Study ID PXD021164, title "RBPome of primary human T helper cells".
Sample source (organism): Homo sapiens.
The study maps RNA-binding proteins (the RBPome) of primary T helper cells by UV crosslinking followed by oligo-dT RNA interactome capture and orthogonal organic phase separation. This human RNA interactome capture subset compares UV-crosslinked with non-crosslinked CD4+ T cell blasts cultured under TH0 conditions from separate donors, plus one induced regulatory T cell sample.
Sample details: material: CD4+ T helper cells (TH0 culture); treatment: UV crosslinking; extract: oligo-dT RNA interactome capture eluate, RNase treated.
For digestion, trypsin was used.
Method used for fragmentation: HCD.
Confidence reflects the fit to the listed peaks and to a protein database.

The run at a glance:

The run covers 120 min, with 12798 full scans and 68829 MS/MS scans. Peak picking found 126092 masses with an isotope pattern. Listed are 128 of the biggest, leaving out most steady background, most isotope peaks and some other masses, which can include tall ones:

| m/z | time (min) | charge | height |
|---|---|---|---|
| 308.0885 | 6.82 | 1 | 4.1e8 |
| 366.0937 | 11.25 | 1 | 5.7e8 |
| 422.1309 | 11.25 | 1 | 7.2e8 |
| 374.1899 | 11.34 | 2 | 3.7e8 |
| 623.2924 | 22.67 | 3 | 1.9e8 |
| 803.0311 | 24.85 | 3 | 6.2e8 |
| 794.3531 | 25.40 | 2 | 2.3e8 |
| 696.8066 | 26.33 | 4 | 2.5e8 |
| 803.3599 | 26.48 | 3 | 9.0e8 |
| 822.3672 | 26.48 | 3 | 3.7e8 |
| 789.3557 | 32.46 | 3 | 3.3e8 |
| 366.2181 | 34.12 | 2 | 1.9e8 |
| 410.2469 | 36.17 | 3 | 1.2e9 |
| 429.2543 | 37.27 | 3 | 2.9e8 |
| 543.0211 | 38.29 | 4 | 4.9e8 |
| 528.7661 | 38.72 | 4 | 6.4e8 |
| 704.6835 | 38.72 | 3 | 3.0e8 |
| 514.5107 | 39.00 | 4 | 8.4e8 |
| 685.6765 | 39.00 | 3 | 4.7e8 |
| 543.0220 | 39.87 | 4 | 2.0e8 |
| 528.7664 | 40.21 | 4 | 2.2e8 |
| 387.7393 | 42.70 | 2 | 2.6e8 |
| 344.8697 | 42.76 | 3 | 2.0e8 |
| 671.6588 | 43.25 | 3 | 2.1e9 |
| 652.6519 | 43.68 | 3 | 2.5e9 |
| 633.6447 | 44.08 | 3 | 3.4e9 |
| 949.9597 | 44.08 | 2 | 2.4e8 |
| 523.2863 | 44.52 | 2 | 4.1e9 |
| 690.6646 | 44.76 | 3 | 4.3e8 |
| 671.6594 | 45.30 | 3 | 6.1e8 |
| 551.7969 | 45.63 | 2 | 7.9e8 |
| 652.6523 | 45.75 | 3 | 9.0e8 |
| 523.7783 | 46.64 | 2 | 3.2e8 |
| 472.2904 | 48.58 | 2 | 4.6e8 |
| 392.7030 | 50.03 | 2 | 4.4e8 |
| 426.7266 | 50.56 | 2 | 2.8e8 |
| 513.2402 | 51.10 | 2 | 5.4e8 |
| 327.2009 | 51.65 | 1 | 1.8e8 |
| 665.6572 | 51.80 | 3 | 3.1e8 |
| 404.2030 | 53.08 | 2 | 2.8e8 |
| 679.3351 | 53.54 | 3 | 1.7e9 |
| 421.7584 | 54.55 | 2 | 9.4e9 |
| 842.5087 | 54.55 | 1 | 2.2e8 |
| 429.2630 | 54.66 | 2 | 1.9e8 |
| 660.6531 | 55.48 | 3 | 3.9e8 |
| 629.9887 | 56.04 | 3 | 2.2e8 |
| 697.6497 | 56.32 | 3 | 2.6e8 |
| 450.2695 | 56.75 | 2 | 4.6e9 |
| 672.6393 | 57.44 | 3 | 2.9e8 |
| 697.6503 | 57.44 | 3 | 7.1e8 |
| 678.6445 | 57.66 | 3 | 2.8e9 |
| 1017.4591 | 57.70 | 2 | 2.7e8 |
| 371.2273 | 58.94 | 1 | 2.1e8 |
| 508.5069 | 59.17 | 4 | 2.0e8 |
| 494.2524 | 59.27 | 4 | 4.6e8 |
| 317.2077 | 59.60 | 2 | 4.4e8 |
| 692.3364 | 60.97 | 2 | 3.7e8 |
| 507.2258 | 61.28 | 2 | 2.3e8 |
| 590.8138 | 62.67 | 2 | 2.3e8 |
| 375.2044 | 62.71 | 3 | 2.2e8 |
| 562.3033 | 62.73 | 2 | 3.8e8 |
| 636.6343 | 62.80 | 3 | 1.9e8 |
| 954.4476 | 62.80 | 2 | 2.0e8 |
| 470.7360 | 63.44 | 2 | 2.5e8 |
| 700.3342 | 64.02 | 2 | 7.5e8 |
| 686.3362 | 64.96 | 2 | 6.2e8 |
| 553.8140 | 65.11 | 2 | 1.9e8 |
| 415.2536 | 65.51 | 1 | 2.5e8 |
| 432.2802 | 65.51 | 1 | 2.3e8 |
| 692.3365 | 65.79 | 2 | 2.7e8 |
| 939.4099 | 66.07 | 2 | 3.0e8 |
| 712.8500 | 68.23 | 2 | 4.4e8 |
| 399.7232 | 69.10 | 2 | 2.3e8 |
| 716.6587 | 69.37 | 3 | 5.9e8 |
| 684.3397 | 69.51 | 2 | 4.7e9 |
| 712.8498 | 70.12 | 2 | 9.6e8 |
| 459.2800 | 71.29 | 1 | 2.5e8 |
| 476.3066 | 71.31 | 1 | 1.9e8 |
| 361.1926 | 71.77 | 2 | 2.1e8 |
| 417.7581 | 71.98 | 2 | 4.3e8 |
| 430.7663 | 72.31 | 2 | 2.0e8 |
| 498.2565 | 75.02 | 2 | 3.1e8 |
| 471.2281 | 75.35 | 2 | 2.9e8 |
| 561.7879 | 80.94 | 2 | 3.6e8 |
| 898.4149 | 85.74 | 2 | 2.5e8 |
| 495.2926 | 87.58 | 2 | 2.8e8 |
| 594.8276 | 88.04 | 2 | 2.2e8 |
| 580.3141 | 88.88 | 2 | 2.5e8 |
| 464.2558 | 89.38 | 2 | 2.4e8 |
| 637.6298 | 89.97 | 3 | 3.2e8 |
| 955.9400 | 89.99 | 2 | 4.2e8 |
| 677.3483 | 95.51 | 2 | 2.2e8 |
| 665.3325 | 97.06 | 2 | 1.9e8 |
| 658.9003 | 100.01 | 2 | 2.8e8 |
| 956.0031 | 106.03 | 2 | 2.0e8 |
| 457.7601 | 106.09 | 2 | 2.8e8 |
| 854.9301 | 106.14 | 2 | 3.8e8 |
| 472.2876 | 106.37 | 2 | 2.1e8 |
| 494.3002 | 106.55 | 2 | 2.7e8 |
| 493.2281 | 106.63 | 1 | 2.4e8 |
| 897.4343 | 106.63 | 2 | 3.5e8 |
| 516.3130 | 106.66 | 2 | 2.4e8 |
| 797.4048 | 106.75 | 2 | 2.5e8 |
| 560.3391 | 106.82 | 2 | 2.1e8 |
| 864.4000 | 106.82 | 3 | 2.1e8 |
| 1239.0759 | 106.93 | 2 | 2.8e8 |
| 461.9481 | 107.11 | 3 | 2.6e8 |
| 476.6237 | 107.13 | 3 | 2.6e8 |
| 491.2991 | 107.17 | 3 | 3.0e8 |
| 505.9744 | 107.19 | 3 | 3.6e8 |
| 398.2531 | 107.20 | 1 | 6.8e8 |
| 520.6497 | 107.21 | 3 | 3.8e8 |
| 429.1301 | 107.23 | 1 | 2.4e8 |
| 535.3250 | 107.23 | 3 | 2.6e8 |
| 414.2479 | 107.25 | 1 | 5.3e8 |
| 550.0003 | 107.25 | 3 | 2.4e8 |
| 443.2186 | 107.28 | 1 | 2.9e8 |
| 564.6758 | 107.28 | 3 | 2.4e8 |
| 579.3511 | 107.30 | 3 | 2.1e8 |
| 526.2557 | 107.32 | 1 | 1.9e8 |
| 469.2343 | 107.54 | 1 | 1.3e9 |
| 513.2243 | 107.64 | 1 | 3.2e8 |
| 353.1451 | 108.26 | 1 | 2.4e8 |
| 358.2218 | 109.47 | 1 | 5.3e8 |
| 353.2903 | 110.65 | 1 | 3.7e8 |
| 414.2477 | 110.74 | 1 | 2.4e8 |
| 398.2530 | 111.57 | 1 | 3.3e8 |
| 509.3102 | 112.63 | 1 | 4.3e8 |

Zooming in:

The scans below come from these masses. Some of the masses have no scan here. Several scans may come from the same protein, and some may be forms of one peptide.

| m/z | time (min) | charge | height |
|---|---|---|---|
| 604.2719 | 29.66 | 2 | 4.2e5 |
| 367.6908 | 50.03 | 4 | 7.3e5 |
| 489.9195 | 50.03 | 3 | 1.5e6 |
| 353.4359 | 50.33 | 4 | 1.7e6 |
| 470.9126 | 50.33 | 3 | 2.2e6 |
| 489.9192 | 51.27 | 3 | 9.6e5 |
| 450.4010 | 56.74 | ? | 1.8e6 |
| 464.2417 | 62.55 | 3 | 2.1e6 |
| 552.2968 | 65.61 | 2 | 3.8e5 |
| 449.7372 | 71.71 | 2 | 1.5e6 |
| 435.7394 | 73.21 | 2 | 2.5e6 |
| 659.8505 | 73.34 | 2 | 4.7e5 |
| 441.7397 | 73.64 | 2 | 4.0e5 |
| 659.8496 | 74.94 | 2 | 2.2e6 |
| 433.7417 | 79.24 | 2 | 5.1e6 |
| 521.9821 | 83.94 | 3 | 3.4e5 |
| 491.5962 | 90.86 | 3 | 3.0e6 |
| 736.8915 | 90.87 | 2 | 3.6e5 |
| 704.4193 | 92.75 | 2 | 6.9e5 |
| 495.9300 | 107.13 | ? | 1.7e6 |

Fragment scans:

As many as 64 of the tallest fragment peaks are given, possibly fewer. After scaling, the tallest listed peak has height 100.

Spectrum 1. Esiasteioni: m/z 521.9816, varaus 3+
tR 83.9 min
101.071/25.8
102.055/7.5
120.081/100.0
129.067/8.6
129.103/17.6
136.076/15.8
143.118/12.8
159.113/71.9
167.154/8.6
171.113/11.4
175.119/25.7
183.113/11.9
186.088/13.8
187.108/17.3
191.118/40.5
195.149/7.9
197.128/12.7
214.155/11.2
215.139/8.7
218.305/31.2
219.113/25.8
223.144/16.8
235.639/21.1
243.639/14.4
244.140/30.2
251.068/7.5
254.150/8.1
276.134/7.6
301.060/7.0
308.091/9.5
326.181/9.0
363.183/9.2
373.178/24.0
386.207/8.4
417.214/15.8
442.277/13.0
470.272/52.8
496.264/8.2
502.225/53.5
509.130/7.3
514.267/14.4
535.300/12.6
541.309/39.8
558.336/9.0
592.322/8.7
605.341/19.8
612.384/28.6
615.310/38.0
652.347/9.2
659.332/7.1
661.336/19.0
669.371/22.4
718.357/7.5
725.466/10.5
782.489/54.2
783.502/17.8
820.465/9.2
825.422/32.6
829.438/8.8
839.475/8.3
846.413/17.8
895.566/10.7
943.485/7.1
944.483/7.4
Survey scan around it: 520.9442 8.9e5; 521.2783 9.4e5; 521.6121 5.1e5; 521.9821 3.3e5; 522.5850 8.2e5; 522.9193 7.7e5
Call: no confident match

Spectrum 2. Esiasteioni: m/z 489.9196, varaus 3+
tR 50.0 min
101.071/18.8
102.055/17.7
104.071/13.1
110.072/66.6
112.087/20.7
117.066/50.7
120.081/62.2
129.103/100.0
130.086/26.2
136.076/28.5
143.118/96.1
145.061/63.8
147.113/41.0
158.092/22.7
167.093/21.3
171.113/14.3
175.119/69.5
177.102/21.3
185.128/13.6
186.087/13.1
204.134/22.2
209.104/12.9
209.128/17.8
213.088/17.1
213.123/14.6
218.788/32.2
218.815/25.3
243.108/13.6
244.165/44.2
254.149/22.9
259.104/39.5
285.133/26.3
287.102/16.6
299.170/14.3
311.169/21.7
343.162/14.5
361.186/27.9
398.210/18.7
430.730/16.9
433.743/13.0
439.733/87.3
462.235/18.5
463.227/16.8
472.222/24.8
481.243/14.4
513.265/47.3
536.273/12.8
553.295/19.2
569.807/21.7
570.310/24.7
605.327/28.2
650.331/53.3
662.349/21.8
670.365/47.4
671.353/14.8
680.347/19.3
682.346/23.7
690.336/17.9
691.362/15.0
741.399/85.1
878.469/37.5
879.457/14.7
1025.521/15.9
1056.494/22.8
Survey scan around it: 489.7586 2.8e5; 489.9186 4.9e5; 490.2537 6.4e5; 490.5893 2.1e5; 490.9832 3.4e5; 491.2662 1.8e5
Call: SGNALFHASTLH[Carbamidomethyl]R, probability 70%
Marked peaks:
101.071/18.8 none
102.055/17.7 none
104.071/13.1 none
110.072/66.6 imm. H
112.087/20.7 imm. R-NH3
117.066/50.7 a2
120.081/62.2 imm. F
129.103/100.0 none
130.086/26.2 none
136.076/28.5 none
143.118/96.1 none
145.061/63.8 b2
147.113/41.0 none
158.092/22.7 y1-NH3
167.093/21.3 none
171.113/14.3 none
175.119/69.5 y1
177.102/21.3 none
185.128/13.6 int AL
186.087/13.1 int NA
204.134/22.2 none
209.104/12.9 int HA
209.128/17.8 none
213.088/17.1 none
213.123/14.6 none
218.788/32.2 none
218.815/25.3 none
243.108/13.6 int GNA
244.165/44.2 none
254.149/22.9 none
259.104/39.5 b3
285.133/26.3 int FH
287.102/16.6 none
299.170/14.3 int NAL
311.169/21.7 none
343.162/14.5 none
361.186/27.9 none
398.210/18.7 none
430.730/16.9 y7-H2O++
433.743/13.0 none
439.733/87.3 y7++
462.235/18.5 none
463.227/16.8 none
472.222/24.8 none
481.243/14.4 none
513.265/47.3 y8++
536.273/12.8 none
553.295/19.2 none
569.807/21.7 y9++
570.310/24.7 y9++ isotope
605.327/28.2 y10++
650.331/53.3 none
662.349/21.8 y11++
670.365/47.4 y5
671.353/14.8 none
680.347/19.3 none
682.346/23.7 y12-NH3++
690.336/17.9 none
691.362/15.0 none
741.399/85.1 y6
878.469/37.5 y7
879.457/14.7 none
1025.521/15.9 y8
1056.494/22.8 none

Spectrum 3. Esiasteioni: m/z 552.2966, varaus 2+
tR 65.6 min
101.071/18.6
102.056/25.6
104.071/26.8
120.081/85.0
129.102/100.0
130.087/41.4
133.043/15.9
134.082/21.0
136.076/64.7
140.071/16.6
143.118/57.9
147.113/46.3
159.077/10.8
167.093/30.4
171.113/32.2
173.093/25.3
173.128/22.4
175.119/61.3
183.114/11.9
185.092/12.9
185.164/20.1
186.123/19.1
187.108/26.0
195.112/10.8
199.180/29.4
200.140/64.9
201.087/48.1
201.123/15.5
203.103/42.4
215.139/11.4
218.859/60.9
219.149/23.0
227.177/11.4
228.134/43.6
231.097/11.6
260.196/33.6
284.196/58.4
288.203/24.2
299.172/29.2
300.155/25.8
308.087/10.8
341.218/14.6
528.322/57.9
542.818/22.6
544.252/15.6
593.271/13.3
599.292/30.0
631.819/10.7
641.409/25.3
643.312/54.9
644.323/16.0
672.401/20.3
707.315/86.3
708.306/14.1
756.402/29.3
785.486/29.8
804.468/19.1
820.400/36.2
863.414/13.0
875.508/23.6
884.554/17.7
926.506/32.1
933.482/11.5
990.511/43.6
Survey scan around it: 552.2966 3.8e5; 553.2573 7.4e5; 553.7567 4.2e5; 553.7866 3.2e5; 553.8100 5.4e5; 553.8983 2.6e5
Call: IGLIND[Carbamidomethyl]M[Oxidation]VR, probability 75%
Marked peaks:
101.071/18.6 none
102.056/25.6 none
104.071/26.8 none
120.081/85.0 none
129.102/100.0 none
130.087/41.4 none
133.043/15.9 none
134.082/21.0 none
136.076/64.7 none
140.071/16.6 none
143.118/57.9 a2
147.113/46.3 none
159.077/10.8 none
167.093/30.4 none
171.113/32.2 b2
173.093/25.3 none
173.128/22.4 none
175.119/61.3 y1
183.114/11.9 none
185.092/12.9 none
185.164/20.1 none
186.123/19.1 none
187.108/26.0 none
195.112/10.8 none
199.180/29.4 none
200.140/64.9 none
201.087/48.1 none
201.123/15.5 none
203.103/42.4 none
215.139/11.4 none
218.859/60.9 none
219.149/23.0 none
227.177/11.4 none
228.134/43.6 none
231.097/11.6 none
260.196/33.6 none
284.196/58.4 b3
288.203/24.2 none
299.172/29.2 none
300.155/25.8 none
308.087/10.8 none
341.218/14.6 int LIN
528.322/57.9 none
542.818/22.6 none
544.252/15.6 none
593.271/13.3 y4
599.292/30.0 none
631.819/10.7 none
641.409/25.3 none
643.312/54.9 none
644.323/16.0 none
672.401/20.3 none
707.315/86.3 y5
708.306/14.1 none
756.402/29.3 y6-CH4SO
785.486/29.8 none
804.468/19.1 none
820.400/36.2 y6
863.414/13.0 none
875.508/23.6 none
884.554/17.7 none
926.506/32.1 y8-CH4SO
933.482/11.5 y7
990.511/43.6 y8

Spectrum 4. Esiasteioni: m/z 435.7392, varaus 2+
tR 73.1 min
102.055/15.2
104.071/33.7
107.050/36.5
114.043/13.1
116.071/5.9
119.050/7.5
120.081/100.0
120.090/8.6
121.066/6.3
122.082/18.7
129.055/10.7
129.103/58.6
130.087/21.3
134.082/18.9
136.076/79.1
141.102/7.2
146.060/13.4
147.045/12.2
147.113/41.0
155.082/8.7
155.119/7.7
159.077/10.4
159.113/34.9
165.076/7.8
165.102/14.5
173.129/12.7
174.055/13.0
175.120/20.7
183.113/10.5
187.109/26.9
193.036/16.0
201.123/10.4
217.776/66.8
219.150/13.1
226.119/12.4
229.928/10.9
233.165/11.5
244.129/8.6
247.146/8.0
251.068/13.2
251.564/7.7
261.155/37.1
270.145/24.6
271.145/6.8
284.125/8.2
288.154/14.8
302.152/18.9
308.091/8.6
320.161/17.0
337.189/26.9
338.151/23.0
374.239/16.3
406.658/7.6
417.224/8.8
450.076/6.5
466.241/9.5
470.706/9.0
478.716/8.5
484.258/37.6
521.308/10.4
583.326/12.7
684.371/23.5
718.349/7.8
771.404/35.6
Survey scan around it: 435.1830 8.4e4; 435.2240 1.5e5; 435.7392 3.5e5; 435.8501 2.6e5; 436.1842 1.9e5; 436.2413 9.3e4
Call: VSTVFW[Trp->Kynurenin]K, probability 90%
Marked peaks:
102.055/15.2 none
104.071/33.7 none
107.050/36.5 none
114.043/13.1 none
116.071/5.9 none
119.050/7.5 none
120.081/100.0 imm. F
120.090/8.6 none
121.066/6.3 none
122.082/18.7 none
129.055/10.7 none
129.103/58.6 y1-H2O
130.087/21.3 y1-NH3
134.082/18.9 none
136.076/79.1 none
141.102/7.2 none
146.060/13.4 none
147.045/12.2 none
147.113/41.0 y1
155.082/8.7 none
155.119/7.7 none
159.077/10.4 none
159.113/34.9 a2
165.076/7.8 none
165.102/14.5 none
173.129/12.7 none
174.055/13.0 none
175.120/20.7 none
183.113/10.5 none
187.109/26.9 b2
193.036/16.0 none
201.123/10.4 none
217.776/66.8 none
219.150/13.1 none
226.119/12.4 none
229.928/10.9 none
233.165/11.5 none
244.129/8.6 none
247.146/8.0 none
251.068/13.2 none
251.564/7.7 none
261.155/37.1 none
270.145/24.6 b3-H2O
271.145/6.8 none
284.125/8.2 none
288.154/14.8 b3
302.152/18.9 none
308.091/8.6 none
320.161/17.0 y2-NH3
337.189/26.9 y2
338.151/23.0 none
374.239/16.3 none
406.658/7.6 none
417.224/8.8 none
450.076/6.5 none
466.241/9.5 none
470.706/9.0 none
478.716/8.5 none
484.258/37.6 y3
521.308/10.4 none
583.326/12.7 y4
684.371/23.5 y5
718.349/7.8 none
771.404/35.6 y6

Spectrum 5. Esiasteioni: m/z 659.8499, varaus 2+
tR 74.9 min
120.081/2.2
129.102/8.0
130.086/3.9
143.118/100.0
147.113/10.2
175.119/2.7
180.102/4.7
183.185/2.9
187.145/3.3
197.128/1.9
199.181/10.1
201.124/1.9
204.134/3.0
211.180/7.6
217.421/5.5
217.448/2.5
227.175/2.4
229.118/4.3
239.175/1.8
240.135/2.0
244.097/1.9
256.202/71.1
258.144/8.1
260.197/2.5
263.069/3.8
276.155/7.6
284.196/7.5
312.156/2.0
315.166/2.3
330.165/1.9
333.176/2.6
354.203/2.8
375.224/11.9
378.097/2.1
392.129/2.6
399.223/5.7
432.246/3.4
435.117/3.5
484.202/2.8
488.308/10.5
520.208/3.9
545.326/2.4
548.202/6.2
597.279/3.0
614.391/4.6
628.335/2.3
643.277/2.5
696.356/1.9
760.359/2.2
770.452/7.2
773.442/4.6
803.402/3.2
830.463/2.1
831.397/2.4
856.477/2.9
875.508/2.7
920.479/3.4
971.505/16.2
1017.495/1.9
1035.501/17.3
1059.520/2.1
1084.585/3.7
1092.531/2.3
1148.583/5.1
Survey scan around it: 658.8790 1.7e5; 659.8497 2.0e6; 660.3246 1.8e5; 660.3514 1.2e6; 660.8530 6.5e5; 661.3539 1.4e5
Call: [Carbamidomethyl]-LLDM[Oxidation]DGIIVEK, probability 85%
Marked peaks:
120.081/2.2 none
129.102/8.0 y1-H2O
130.086/3.9 y1-NH3
143.118/100.0 a1
147.113/10.2 y1
175.119/2.7 none
180.102/4.7 none
183.185/2.9 none
187.145/3.3 none
197.128/1.9 none
199.181/10.1 int II-CO
201.124/1.9 int LD-CO
204.134/3.0 none
211.180/7.6 none
217.421/5.5 none
217.448/2.5 none
227.175/2.4 int II
229.118/4.3 int LD
239.175/1.8 none
240.135/2.0 none
244.097/1.9 none
256.202/71.1 a2
258.144/8.1 y2-H2O
260.197/2.5 none
263.069/3.8 int DM[Oxidation]
276.155/7.6 y2
284.196/7.5 b2
312.156/2.0 none
315.166/2.3 none
330.165/1.9 none
333.176/2.6 none
354.203/2.8 none
375.224/11.9 y3
378.097/2.1 int DM[Oxidation]D
392.129/2.6 none
399.223/5.7 b3
432.246/3.4 none
435.117/3.5 int DM[Oxidation]DG
484.202/2.8 none
488.308/10.5 y4
520.208/3.9 none
545.326/2.4 none
548.202/6.2 none
597.279/3.0 none
614.391/4.6 none
628.335/2.3 none
643.277/2.5 b5-H2O
696.356/1.9 none
760.359/2.2 none
770.452/7.2 none
773.442/4.6 y7
803.402/3.2 a7
830.463/2.1 none
831.397/2.4 b7
856.477/2.9 y8-CH4SO
875.508/2.7 none
920.479/3.4 y8
971.505/16.2 y9-CH4SO
1017.495/1.9 y9-H2O
1035.501/17.3 y9
1059.520/2.1 none
1084.585/3.7 y10-CH4SO
1092.531/2.3 none
1148.583/5.1 y10

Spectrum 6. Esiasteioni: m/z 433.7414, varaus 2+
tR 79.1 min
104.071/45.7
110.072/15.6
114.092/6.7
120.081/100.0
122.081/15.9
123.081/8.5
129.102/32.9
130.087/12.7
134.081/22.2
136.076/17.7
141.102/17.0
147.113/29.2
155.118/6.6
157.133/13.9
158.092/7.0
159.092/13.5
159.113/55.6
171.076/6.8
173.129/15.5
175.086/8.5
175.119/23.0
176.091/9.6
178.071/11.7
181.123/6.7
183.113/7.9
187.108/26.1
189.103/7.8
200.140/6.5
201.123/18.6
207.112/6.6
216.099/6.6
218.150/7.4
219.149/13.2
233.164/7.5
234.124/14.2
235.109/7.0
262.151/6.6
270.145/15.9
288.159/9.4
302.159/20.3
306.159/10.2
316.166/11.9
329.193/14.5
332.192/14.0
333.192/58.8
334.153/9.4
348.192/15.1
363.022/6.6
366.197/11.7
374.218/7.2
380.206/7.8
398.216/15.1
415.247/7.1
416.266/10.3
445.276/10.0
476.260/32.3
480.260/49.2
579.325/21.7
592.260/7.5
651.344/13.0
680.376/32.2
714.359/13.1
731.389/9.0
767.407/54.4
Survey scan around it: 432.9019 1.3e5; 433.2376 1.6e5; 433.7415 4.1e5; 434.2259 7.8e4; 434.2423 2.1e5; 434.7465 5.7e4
Compared with scan 4, the neutral mass is about 4.00 Da lighter. The peaks in common include scan 4's b2 and y1. Shifted by that mass: that scan's y2 to 333.19, y3 to 480.26, y4 to 579.33, y5 to 680.38, y6 to 767.41.
Call: VSTVFWK, probability 99%
Marked peaks:
104.071/45.7 none
110.072/15.6 none
114.092/6.7 none
120.081/100.0 imm. F
122.081/15.9 none
123.081/8.5 none
129.102/32.9 y1-H2O
130.087/12.7 y1-NH3
134.081/22.2 none
136.076/17.7 none
141.102/17.0 none
147.113/29.2 y1
155.118/6.6 none
157.133/13.9 none
158.092/7.0 none
159.092/13.5 imm. W
159.113/55.6 a2
171.076/6.8 none
173.129/15.5 int TV-CO
175.086/8.5 none
175.119/23.0 none
176.091/9.6 none
178.071/11.7 none
181.123/6.7 none
183.113/7.9 int TV-H2O
187.108/26.1 b2
189.103/7.8 none
200.140/6.5 none
201.123/18.6 int TV
207.112/6.6 none
216.099/6.6 none
218.150/7.4 none
219.149/13.2 none
233.164/7.5 none
234.124/14.2 none
235.109/7.0 none
262.151/6.6 none
270.145/15.9 b3-H2O
288.159/9.4 none
302.159/20.3 none
306.159/10.2 int FW-CO
316.166/11.9 y2-NH3
329.193/14.5 none
332.192/14.0 none
333.192/58.8 y2
334.153/9.4 int FW
348.192/15.1 int TVF
363.022/6.6 none
366.197/11.7 none
374.218/7.2 none
380.206/7.8 none
398.216/15.1 none
415.247/7.1 none
416.266/10.3 none
445.276/10.0 none
476.260/32.3 none
480.260/49.2 y3
579.325/21.7 y4
592.260/7.5 none
651.344/13.0 none
680.376/32.2 y5
714.359/13.1 none
731.389/9.0 none
767.407/54.4 y6

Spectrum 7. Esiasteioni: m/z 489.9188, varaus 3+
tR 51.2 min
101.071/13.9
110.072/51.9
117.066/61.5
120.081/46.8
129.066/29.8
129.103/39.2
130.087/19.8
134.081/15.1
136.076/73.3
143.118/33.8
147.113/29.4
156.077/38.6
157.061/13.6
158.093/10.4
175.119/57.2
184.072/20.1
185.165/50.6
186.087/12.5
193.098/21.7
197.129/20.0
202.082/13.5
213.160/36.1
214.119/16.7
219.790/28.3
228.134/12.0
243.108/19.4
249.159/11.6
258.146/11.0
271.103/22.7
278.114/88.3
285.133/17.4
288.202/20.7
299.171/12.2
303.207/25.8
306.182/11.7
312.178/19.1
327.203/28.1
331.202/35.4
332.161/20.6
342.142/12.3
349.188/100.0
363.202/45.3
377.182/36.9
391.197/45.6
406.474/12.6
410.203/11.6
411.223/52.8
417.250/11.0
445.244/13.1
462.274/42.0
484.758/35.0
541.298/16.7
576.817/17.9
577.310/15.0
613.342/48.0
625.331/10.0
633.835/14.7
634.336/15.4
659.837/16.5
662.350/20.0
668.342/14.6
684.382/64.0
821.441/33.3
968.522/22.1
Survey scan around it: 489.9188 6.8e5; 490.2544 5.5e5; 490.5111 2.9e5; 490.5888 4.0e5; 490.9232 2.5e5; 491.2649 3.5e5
Call: [Carbamidomethyl]-SGNALFHASTLHR, probability 80%
Marked peaks:
101.071/13.9 none
110.072/51.9 imm. H
117.066/61.5 a1
120.081/46.8 imm. F
129.066/29.8 none
129.103/39.2 none
130.087/19.8 none
134.081/15.1 none
136.076/73.3 none
143.118/33.8 none
147.113/29.4 none
156.077/38.6 none
157.061/13.6 none
158.093/10.4 y1-NH3
175.119/57.2 y1
184.072/20.1 b2-H2O
185.165/50.6 none
186.087/12.5 none
193.098/21.7 none
197.129/20.0 none
202.082/13.5 b2
213.160/36.1 none
214.119/16.7 none
219.790/28.3 none
228.134/12.0 none
243.108/19.4 int GNA
249.159/11.6 none
258.146/11.0 none
271.103/22.7 none
278.114/88.3 none
285.133/17.4 none
288.202/20.7 none
299.171/12.2 int NAL
303.207/25.8 none
306.182/11.7 none
312.178/19.1 y2
327.203/28.1 none
331.202/35.4 none
332.161/20.6 none
342.142/12.3 none
349.188/100.0 none
363.202/45.3 none
377.182/36.9 none
391.197/45.6 none
406.474/12.6 none
410.203/11.6 none
411.223/52.8 y7++
417.250/11.0 none
445.244/13.1 none
462.274/42.0 none
484.758/35.0 y8++
541.298/16.7 y9++
576.817/17.9 y10++
577.310/15.0 none
613.342/48.0 y5
625.331/10.0 y11-NH3++
633.835/14.7 y11++
634.336/15.4 y11++ isotope
659.837/16.5 none
662.350/20.0 y12++
668.342/14.6 none
684.382/64.0 y6
821.441/33.3 y7
968.522/22.1 none

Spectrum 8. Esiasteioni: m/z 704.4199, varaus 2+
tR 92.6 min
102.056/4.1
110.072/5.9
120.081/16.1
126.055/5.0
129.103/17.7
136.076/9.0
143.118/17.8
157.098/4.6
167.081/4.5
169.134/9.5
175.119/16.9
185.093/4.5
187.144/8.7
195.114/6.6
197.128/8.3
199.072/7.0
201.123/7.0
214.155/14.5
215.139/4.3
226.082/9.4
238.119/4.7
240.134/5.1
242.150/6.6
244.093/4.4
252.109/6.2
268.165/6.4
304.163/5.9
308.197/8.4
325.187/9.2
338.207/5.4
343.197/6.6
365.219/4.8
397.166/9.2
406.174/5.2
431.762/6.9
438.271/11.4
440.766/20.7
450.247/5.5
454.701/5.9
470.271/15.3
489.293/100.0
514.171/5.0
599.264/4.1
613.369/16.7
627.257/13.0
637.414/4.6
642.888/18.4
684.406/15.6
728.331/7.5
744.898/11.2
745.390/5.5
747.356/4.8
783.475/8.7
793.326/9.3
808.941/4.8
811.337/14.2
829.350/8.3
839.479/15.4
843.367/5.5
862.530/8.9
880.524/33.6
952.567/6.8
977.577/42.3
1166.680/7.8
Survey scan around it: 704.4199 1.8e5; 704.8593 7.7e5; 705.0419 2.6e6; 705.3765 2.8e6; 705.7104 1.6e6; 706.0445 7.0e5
Call: [Carbamidomethyl]-LATLLGLQAPPTR, probability 70%
Marked peaks:
102.056/4.1 none
110.072/5.9 none
120.081/16.1 none
126.055/5.0 none
129.103/17.7 none
136.076/9.0 none
143.118/17.8 a1
157.098/4.6 none
167.081/4.5 none
169.134/9.5 none
175.119/16.9 y1
185.093/4.5 none
187.144/8.7 none
195.114/6.6 none
197.128/8.3 none
199.072/7.0 none
201.123/7.0 none
214.155/14.5 a2
215.139/4.3 none
226.082/9.4 none
238.119/4.7 none
240.134/5.1 none
242.150/6.6 b2
244.093/4.4 none
252.109/6.2 none
268.165/6.4 none
304.163/5.9 none
308.197/8.4 none
325.187/9.2 b3-H2O
338.207/5.4 none
343.197/6.6 b3
365.219/4.8 none
397.166/9.2 none
406.174/5.2 none
431.762/6.9 none
438.271/11.4 b4-H2O
440.766/20.7 none
450.247/5.5 none
454.701/5.9 none
470.271/15.3 y4
489.293/100.0 none
514.171/5.0 none
599.264/4.1 none
613.369/16.7 none
627.257/13.0 none
637.414/4.6 none
642.888/18.4 none
684.406/15.6 none
728.331/7.5 none
744.898/11.2 none
745.390/5.5 none
747.356/4.8 none
783.475/8.7 none
793.326/9.3 none
808.941/4.8 none
811.337/14.2 none
829.350/8.3 none
839.479/15.4 y8
843.367/5.5 none
862.530/8.9 none
880.524/33.6 none
952.567/6.8 y9
977.577/42.3 none
1166.680/7.8 y11

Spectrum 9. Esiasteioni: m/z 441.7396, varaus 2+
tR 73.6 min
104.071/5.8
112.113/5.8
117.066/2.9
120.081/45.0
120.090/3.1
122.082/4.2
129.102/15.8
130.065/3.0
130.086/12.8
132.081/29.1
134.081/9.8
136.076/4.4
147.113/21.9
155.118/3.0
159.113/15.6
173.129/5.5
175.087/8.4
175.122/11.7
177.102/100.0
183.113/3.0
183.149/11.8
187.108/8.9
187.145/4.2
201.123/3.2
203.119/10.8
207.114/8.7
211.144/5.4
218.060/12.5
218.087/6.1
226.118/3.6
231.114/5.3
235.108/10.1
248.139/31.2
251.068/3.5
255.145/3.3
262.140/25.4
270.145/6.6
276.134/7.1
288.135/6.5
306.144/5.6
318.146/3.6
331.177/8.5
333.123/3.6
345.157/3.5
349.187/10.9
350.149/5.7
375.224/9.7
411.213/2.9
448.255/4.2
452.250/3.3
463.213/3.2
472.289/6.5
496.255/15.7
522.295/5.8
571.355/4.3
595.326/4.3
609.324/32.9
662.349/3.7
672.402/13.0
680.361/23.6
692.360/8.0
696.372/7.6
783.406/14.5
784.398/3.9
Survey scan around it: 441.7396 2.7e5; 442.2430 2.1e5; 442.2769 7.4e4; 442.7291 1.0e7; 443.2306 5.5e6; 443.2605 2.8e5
Relative to scan 6, this peptide measures about 16.00 Da heavier. The peaks in common include scan 6's b2 and y1. Shifted by that mass: that scan's y2 to 349.19, y3 to 496.26, y4 to 595.33, y5 to 696.37, y6 to 783.41.
Call: VSTVFW[Oxidation]K, probability 90%
Marked peaks:
104.071/5.8 none
112.113/5.8 none
117.066/2.9 none
120.081/45.0 imm. F
120.090/3.1 none
122.082/4.2 none
129.102/15.8 y1-H2O
130.065/3.0 none
130.086/12.8 y1-NH3
132.081/29.1 none
134.081/9.8 none
136.076/4.4 none
147.113/21.9 y1
155.118/3.0 none
159.113/15.6 a2
173.129/5.5 none
175.087/8.4 none
175.122/11.7 none
177.102/100.0 none
183.113/3.0 none
183.149/11.8 none
187.108/8.9 b2
187.145/4.2 none
201.123/3.2 none
203.119/10.8 none
207.114/8.7 none
211.144/5.4 none
218.060/12.5 none
218.087/6.1 none
226.118/3.6 none
231.114/5.3 none
235.108/10.1 none
248.139/31.2 none
251.068/3.5 none
255.145/3.3 none
262.140/25.4 none
270.145/6.6 b3-H2O
276.134/7.1 none
288.135/6.5 none
306.144/5.6 none
318.146/3.6 none
331.177/8.5 y2-H2O
333.123/3.6 none
345.157/3.5 none
349.187/10.9 y2
350.149/5.7 none
375.224/9.7 none
411.213/2.9 none
448.255/4.2 none
452.250/3.3 none
463.213/3.2 none
472.289/6.5 none
496.255/15.7 y3
522.295/5.8 none
571.355/4.3 none
595.326/4.3 y4
609.324/32.9 none
662.349/3.7 none
672.402/13.0 none
680.361/23.6 none
692.360/8.0 none
696.372/7.6 y5
783.406/14.5 y6
784.398/3.9 none

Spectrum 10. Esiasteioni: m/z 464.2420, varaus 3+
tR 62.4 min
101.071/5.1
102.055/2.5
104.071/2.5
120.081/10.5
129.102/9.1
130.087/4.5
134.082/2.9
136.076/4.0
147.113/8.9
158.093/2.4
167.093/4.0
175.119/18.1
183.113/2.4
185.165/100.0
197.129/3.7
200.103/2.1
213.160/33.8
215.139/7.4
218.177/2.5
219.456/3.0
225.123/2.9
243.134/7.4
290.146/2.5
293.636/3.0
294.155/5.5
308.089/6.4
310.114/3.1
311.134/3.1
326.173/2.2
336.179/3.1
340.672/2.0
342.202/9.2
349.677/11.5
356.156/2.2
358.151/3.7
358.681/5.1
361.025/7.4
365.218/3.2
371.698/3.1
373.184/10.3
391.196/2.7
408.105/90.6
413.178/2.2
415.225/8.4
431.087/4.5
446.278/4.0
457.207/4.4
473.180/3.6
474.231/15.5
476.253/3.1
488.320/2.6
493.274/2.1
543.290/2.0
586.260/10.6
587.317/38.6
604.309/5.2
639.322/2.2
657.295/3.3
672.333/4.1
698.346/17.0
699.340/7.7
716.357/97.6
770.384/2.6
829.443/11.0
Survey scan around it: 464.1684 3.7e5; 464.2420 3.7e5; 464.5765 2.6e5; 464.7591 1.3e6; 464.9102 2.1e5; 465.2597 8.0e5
Call: LYH[Carbamidomethyl]DIAQQAFK, probability 30%; else LYHD[Carbamidomethyl]IAQQAFK, probability 5%
These differ only in where the modification sits.
Marked peaks (top candidate):
101.071/5.1 imm. Q
102.055/2.5 none
104.071/2.5 none
120.081/10.5 imm. F
129.102/9.1 y1-H2O
130.087/4.5 y1-NH3
134.082/2.9 none
136.076/4.0 imm. Y
147.113/8.9 y1
158.093/2.4 none
167.093/4.0 none
175.119/18.1 none
183.113/2.4 y3++
185.165/100.0 none
197.129/3.7 none
200.103/2.1 none
213.160/33.8 none
215.139/7.4 none
218.177/2.5 none
219.456/3.0 none
225.123/2.9 none
243.134/7.4 none
290.146/2.5 none
293.636/3.0 b4++
294.155/5.5 none
308.089/6.4 none
310.114/3.1 none
311.134/3.1 none
326.173/2.2 none
336.179/3.1 none
340.672/2.0 none
342.202/9.2 none
349.677/11.5 none
356.156/2.2 none
358.151/3.7 none
358.681/5.1 none
361.025/7.4 none
365.218/3.2 y3
371.698/3.1 none
373.184/10.3 none
391.196/2.7 none
408.105/90.6 none
413.178/2.2 none
415.225/8.4 none
431.087/4.5 none
446.278/4.0 none
457.207/4.4 none
473.180/3.6 none
474.231/15.5 none
476.253/3.1 y4-NH3
488.320/2.6 none
493.274/2.1 y4
543.290/2.0 none
586.260/10.6 b4
587.317/38.6 none
604.309/5.2 y5-NH3
639.322/2.2 y10++
657.295/3.3 none
672.333/4.1 none
698.346/17.0 none
699.340/7.7 b5
716.357/97.6 none
770.384/2.6 b6
829.443/11.0 none

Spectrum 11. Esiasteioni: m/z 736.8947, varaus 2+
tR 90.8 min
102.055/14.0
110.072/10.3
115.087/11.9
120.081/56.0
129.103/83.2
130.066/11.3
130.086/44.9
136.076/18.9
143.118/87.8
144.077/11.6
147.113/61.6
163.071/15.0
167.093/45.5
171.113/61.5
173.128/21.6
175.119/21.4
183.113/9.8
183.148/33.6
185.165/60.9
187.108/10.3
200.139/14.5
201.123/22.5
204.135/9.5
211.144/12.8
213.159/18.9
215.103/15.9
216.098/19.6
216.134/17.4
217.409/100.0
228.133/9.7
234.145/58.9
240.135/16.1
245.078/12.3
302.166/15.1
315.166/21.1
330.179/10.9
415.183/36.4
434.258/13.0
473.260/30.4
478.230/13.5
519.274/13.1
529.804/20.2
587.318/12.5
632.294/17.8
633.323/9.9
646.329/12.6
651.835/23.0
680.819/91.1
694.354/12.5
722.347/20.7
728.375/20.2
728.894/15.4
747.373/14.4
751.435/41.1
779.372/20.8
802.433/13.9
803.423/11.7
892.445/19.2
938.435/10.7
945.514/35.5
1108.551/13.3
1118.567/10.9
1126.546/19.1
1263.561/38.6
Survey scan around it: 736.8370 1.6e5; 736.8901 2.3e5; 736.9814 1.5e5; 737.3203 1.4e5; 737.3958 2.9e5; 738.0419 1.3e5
Call: AVEDIH[Carbamidomethyl]GLFSLSK, probability 90%
Marked peaks:
102.055/14.0 imm. E
110.072/10.3 imm. H
115.087/11.9 none
120.081/56.0 imm. F
129.103/83.2 y1-H2O
130.066/11.3 none
130.086/44.9 y1-NH3
136.076/18.9 none
143.118/87.8 a2
144.077/11.6 none
147.113/61.6 y1
163.071/15.0 none
167.093/45.5 none
171.113/61.5 b2
173.128/21.6 int SL-CO
175.119/21.4 none
183.113/9.8 int SL-H2O
183.148/33.6 none
185.165/60.9 none
187.108/10.3 none
200.139/14.5 none
201.123/22.5 int SL
204.135/9.5 none
211.144/12.8 none
213.159/18.9 none
215.103/15.9 none
216.098/19.6 none
216.134/17.4 y2-H2O
217.409/100.0 none
228.133/9.7 none
234.145/58.9 y2
240.135/16.1 none
245.078/12.3 int ED
302.166/15.1 none
315.166/21.1 none
330.179/10.9 none
415.183/36.4 b4
434.258/13.0 y4
473.260/30.4 y8++
478.230/13.5 none
519.274/13.1 none
529.804/20.2 y9++
587.318/12.5 y10++
632.294/17.8 none
633.323/9.9 none
646.329/12.6 none
651.835/23.0 y11++
680.819/91.1 none
694.354/12.5 a6
722.347/20.7 b6
728.375/20.2 precursor-NH3++
728.894/15.4 none
747.373/14.4 none
751.435/41.1 y7
779.372/20.8 b7
802.433/13.9 none
803.423/11.7 none
892.445/19.2 b8
938.435/10.7 none
945.514/35.5 y8
1108.551/13.3 b10-H2O
1118.567/10.9 none
1126.546/19.1 b10
1263.561/38.6 none

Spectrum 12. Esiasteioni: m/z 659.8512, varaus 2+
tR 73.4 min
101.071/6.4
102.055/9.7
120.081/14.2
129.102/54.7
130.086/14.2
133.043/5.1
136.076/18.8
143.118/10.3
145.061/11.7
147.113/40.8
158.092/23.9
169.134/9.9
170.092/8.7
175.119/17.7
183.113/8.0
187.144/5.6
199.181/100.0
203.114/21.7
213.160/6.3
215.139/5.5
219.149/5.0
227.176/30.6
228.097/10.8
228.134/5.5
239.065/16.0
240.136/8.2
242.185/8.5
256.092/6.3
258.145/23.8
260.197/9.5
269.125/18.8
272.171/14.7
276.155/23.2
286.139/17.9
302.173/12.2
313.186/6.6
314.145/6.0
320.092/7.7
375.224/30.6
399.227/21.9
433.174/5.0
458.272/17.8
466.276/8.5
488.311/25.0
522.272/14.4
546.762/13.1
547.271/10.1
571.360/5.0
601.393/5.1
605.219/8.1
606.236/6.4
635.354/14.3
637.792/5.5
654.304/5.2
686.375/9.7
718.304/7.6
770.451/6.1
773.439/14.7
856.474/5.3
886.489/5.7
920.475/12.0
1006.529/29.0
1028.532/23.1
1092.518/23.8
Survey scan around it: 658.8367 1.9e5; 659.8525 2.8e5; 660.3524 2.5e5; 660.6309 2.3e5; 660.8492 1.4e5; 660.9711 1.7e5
Same precursor as scan 5, but 2 min earlier. A modification may sit on another residue here, which would move the fragments between the two sites. Recurring here: scan 5's b3, y1, y2, y3, y4, y7 and y8.
Call: LLD[Carbamidomethyl]M[Oxidation]DGIIVEK, probability 90%
Marked peaks:
101.071/6.4 none
102.055/9.7 imm. E
120.081/14.2 none
129.102/54.7 y1-H2O
130.086/14.2 y1-NH3
133.043/5.1 none
136.076/18.8 none
143.118/10.3 none
145.061/11.7 none
147.113/40.8 y1
158.092/23.9 none
169.134/9.9 none
170.092/8.7 none
175.119/17.7 none
183.113/8.0 none
187.144/5.6 none
199.181/100.0 a2
203.114/21.7 none
213.160/6.3 int IV
215.139/5.5 none
219.149/5.0 none
227.176/30.6 b2
228.097/10.8 none
228.134/5.5 none
239.065/16.0 none
240.136/8.2 none
242.185/8.5 none
256.092/6.3 none
258.145/23.8 y2-H2O
260.197/9.5 none
269.125/18.8 none
272.171/14.7 none
276.155/23.2 y2
286.139/17.9 int LD[Carbamidomethyl]
302.173/12.2 none
313.186/6.6 none
314.145/6.0 none
320.092/7.7 int D[Carbamidomethyl]M[Oxidation]
375.224/30.6 y3
399.227/21.9 b3
433.174/5.0 int LD[Carbamidomethyl]M[Oxidation]
458.272/17.8 none
466.276/8.5 none
488.311/25.0 y4
522.272/14.4 none
546.762/13.1 y9++
547.271/10.1 none
571.360/5.0 none
601.393/5.1 y5
605.219/8.1 none
606.236/6.4 none
635.354/14.3 none
637.792/5.5 none
654.304/5.2 none
686.375/9.7 none
718.304/7.6 b6
770.451/6.1 none
773.439/14.7 y7
856.474/5.3 y8-CH4SO
886.489/5.7 none
920.475/12.0 y8
1006.529/29.0 none
1028.532/23.1 y9-CH4SO
1092.518/23.8 y9

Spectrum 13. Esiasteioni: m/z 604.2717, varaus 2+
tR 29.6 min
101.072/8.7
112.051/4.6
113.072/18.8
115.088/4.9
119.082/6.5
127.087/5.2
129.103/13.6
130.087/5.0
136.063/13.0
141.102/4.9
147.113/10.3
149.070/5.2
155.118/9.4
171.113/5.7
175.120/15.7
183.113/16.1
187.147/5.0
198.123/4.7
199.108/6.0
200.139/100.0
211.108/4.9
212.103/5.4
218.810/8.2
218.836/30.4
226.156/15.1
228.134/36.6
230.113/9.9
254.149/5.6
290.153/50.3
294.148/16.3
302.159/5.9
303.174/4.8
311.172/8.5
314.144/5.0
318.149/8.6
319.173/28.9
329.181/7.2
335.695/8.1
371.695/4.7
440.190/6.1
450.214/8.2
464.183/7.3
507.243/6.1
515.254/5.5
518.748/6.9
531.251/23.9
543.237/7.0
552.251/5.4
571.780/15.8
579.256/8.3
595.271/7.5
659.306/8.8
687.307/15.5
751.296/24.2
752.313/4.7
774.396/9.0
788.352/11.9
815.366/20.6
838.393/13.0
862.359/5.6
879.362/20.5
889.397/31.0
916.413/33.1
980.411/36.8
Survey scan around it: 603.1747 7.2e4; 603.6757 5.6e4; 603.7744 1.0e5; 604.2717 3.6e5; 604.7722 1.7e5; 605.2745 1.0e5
Call: NLTQD[Carbamidomethyl]EM[Oxidation]QR, probability 70%
Marked peaks:
101.072/8.7 imm. Q
112.051/4.6 none
113.072/18.8 none
115.088/4.9 none
119.082/6.5 none
127.087/5.2 none
129.103/13.6 none
130.087/5.0 none
136.063/13.0 none
141.102/4.9 none
147.113/10.3 none
149.070/5.2 none
155.118/9.4 none
171.113/5.7 none
175.120/15.7 y1
183.113/16.1 none
187.147/5.0 none
198.123/4.7 none
199.108/6.0 none
200.139/100.0 a2
211.108/4.9 b2-NH3
212.103/5.4 none
218.810/8.2 none
218.836/30.4 none
226.156/15.1 none
228.134/36.6 b2
230.113/9.9 none
254.149/5.6 none
290.153/50.3 none
294.148/16.3 none
302.159/5.9 none
303.174/4.8 y2
311.172/8.5 b3-H2O
314.144/5.0 none
318.149/8.6 none
319.173/28.9 none
329.181/7.2 b3
335.695/8.1 none
371.695/4.7 none
440.190/6.1 y6++
450.214/8.2 y3
464.183/7.3 none
507.243/6.1 none
515.254/5.5 y4-CH4SO
518.748/6.9 none
531.251/23.9 none
543.237/7.0 none
552.251/5.4 none
571.780/15.8 none
579.256/8.3 y4
595.271/7.5 precursor-H2O++
659.306/8.8 none
687.307/15.5 y5-CH4SO
751.296/24.2 y5
752.313/4.7 none
774.396/9.0 none
788.352/11.9 none
815.366/20.6 y6-CH4SO
838.393/13.0 none
862.359/5.6 none
879.362/20.5 y6
889.397/31.0 none
916.413/33.1 y7-CH4SO
980.411/36.8 y7

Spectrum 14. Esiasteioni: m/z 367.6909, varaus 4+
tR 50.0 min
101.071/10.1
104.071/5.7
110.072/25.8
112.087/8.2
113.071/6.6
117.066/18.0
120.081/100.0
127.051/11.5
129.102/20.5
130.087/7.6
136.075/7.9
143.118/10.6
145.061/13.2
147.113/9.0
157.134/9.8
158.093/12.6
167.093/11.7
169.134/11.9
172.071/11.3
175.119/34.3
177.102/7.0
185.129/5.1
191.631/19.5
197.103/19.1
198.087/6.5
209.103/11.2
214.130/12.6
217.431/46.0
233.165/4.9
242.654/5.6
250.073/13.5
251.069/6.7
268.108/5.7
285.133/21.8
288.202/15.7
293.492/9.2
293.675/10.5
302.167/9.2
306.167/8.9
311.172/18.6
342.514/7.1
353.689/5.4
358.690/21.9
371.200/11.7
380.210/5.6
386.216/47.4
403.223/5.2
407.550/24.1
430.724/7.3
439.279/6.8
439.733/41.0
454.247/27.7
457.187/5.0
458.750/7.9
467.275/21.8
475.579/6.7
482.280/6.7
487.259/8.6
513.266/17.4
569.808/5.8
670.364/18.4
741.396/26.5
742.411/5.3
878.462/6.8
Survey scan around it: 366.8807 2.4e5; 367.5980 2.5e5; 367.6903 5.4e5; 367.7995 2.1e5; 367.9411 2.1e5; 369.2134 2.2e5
Call: SGNALFHASTLH[Carbamidomethyl]R, probability 70%
Marked peaks:
101.071/10.1 none
104.071/5.7 none
110.072/25.8 imm. H
112.087/8.2 imm. R-NH3
113.071/6.6 none
117.066/18.0 a2
120.081/100.0 imm. F
127.051/11.5 b2-H2O
129.102/20.5 none
130.087/7.6 none
136.075/7.9 none
143.118/10.6 none
145.061/13.2 b2
147.113/9.0 none
157.134/9.8 none
158.093/12.6 y1-NH3
167.093/11.7 none
169.134/11.9 none
172.071/11.3 none
175.119/34.3 y1
177.102/7.0 none
185.129/5.1 none
191.631/19.5 none
197.103/19.1 none
198.087/6.5 none
209.103/11.2 none
214.130/12.6 none
217.431/46.0 none
233.165/4.9 none
242.654/5.6 none
250.073/13.5 none
251.069/6.7 none
268.108/5.7 none
285.133/21.8 none
288.202/15.7 none
293.492/9.2 y7+++
293.675/10.5 none
302.167/9.2 none
306.167/8.9 none
311.172/18.6 none
342.514/7.1 y8+++
353.689/5.4 none
358.690/21.9 none
371.200/11.7 y6++
380.210/5.6 y9+++
386.216/47.4 none
403.223/5.2 none
407.550/24.1 none
430.724/7.3 y7-H2O++
439.279/6.8 none
439.733/41.0 y7++
454.247/27.7 none
457.187/5.0 none
458.750/7.9 none
467.275/21.8 none
475.579/6.7 none
482.280/6.7 y3
487.259/8.6 none
513.266/17.4 y8++
569.808/5.8 y9++
670.364/18.4 y5
741.396/26.5 y6
742.411/5.3 none
878.462/6.8 y7

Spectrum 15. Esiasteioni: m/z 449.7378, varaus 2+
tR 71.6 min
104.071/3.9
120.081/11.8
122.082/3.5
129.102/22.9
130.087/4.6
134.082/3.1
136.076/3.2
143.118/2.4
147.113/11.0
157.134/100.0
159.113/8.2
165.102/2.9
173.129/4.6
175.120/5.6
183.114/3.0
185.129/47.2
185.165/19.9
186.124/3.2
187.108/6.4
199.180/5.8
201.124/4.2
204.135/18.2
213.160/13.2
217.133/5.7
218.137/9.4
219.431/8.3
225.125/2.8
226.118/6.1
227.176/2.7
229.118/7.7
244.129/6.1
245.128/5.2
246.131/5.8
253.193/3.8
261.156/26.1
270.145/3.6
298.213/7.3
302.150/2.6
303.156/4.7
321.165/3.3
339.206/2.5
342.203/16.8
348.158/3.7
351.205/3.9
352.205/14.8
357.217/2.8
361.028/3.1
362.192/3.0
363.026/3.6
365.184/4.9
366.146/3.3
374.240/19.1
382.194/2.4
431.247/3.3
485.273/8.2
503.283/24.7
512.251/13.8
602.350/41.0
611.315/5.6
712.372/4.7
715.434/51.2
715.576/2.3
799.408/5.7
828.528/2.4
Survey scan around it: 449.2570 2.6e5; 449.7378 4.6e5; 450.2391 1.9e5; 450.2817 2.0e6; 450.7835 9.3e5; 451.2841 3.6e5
Call: VSTVFW[Dioxidation]K, probability 40%
Marked peaks:
104.071/3.9 none
120.081/11.8 imm. F
122.082/3.5 none
129.102/22.9 y1-H2O
130.087/4.6 y1-NH3
134.082/3.1 none
136.076/3.2 none
143.118/2.4 none
147.113/11.0 y1
157.134/100.0 none
159.113/8.2 a2
165.102/2.9 none
173.129/4.6 none
175.120/5.6 none
183.114/3.0 none
185.129/47.2 none
185.165/19.9 none
186.124/3.2 none
187.108/6.4 b2
199.180/5.8 none
201.124/4.2 none
204.135/18.2 none
213.160/13.2 none
217.133/5.7 none
218.137/9.4 none
219.431/8.3 none
225.125/2.8 none
226.118/6.1 none
227.176/2.7 none
229.118/7.7 none
244.129/6.1 none
245.128/5.2 none
246.131/5.8 none
253.193/3.8 none
261.156/26.1 none
270.145/3.6 b3-H2O
298.213/7.3 none
302.150/2.6 none
303.156/4.7 none
321.165/3.3 none
339.206/2.5 none
342.203/16.8 none
348.158/3.7 y2-NH3
351.205/3.9 none
352.205/14.8 none
357.217/2.8 none
361.028/3.1 none
362.192/3.0 none
363.026/3.6 none
365.184/4.9 y2
366.146/3.3 none
374.240/19.1 none
382.194/2.4 none
431.247/3.3 none
485.273/8.2 none
503.283/24.7 none
512.251/13.8 y3
602.350/41.0 none
611.315/5.6 y4
712.372/4.7 y5
715.434/51.2 none
715.576/2.3 none
799.408/5.7 y6
828.528/2.4 none

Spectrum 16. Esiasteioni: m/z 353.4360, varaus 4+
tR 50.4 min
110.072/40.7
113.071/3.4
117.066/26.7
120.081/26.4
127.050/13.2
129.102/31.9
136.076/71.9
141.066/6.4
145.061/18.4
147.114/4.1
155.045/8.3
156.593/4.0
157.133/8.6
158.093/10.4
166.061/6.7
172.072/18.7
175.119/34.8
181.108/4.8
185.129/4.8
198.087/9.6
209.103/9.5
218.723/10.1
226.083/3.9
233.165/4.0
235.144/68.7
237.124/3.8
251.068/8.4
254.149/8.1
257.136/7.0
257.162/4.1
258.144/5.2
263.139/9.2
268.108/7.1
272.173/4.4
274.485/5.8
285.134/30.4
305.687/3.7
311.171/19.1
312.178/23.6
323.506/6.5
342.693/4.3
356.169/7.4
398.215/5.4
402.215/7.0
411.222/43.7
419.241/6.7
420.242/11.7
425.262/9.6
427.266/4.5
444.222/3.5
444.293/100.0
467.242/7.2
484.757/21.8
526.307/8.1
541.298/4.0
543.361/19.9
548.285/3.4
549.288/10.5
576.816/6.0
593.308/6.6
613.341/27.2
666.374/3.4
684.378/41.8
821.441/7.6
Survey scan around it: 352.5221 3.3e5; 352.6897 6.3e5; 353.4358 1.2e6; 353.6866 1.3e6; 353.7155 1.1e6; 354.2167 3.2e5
Call: SGNALFHASTLHR, probability 99%
Marked peaks:
110.072/40.7 imm. H
113.071/3.4 none
117.066/26.7 a2
120.081/26.4 imm. F
127.050/13.2 b2-H2O
129.102/31.9 none
136.076/71.9 none
141.066/6.4 none
145.061/18.4 b2
147.114/4.1 none
155.045/8.3 none
156.593/4.0 y2++
157.133/8.6 int AL-CO
158.093/10.4 y1-NH3
166.061/6.7 none
172.072/18.7 int GN
175.119/34.8 y1
181.108/4.8 int HA-CO
185.129/4.8 int AL
198.087/9.6 none
209.103/9.5 int HA
218.723/10.1 none
226.083/3.9 none
233.165/4.0 none
235.144/68.7 none
237.124/3.8 none
251.068/8.4 none
254.149/8.1 none
257.136/7.0 none
257.162/4.1 none
258.144/5.2 none
263.139/9.2 none
268.108/7.1 none
272.173/4.4 none
274.485/5.8 y7+++
285.134/30.4 int FH
305.687/3.7 none
311.171/19.1 none
312.178/23.6 y2
323.506/6.5 y8+++
342.693/4.3 y6++
356.169/7.4 int FHA
398.215/5.4 none
402.215/7.0 y7-H2O++
411.222/43.7 y7++
419.241/6.7 none
420.242/11.7 none
425.262/9.6 y3
427.266/4.5 none
444.222/3.5 none
444.293/100.0 none
467.242/7.2 none
484.757/21.8 y8++
526.307/8.1 y4
541.298/4.0 y9++
543.361/19.9 none
548.285/3.4 none
549.288/10.5 none
576.816/6.0 y10++
593.308/6.6 none
613.341/27.2 y5
666.374/3.4 y6-H2O
684.378/41.8 y6
821.441/7.6 y7

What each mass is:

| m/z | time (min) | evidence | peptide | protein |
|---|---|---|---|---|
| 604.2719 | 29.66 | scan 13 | NLTQD[Carbamidomethyl]EM[Oxidation]QR (uncertain) | EIF3A, if the peptide is right |
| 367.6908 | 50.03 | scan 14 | SGNALFHASTLH[Carbamidomethyl]R (uncertain) | EIF3A, if the peptide is right |
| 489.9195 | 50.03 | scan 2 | SGNALFHASTLH[Carbamidomethyl]R (uncertain) | EIF3A, if the peptide is right |
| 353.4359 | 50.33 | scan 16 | SGNALFHASTLHR | EIF3A |
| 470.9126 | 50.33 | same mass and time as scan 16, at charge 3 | SGNALFHASTLHR | EIF3A |
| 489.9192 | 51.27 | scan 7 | [Carbamidomethyl]-SGNALFHASTLHR (uncertain) | EIF3A, if the peptide is right |
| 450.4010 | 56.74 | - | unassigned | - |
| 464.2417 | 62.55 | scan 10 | LYH[Carbamidomethyl]DIAQQAFK (only a guess) | EIF3A, if the peptide is right |
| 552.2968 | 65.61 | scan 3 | IGLIND[Carbamidomethyl]M[Oxidation]VR (uncertain) | EIF3A, if the peptide is right |
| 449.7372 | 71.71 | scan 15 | VSTVFW[Dioxidation]K (only a guess) | EIF3A, if the peptide is right |
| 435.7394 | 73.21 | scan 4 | VSTVFW[Trp->Kynurenin]K | EIF3A |
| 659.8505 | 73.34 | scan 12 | LLD[Carbamidomethyl]M[Oxidation]DGIIVEK | EIF3A |
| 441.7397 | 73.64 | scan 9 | VSTVFW[Oxidation]K | EIF3A |
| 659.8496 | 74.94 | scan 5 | [Carbamidomethyl]-LLDM[Oxidation]DGIIVEK | EIF3A |
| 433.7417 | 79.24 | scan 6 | VSTVFWK | EIF3A |
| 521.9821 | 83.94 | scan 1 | unassigned | - |
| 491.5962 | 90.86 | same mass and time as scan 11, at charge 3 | AVEDIH[Carbamidomethyl]GLFSLSK | EIF3A |
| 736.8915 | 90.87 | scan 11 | AVEDIH[Carbamidomethyl]GLFSLSK | EIF3A |
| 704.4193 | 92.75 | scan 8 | [Carbamidomethyl]-LATLLGLQAPPTR (uncertain) | EIF3A, if the peptide is right |
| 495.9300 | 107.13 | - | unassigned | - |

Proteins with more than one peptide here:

- Scans 4, 5, 6, 9, 11, 12 and 16: 4 peptides of Eukaryotic translation initiation factor 3 subunit A (EIF3A, Q14152). These scans cover residues 252-264, 279-298 and 341-351 of its 1382 residues. Scans 2, 3, 7, 8, 10, 13, 14 and 15 may belong here too.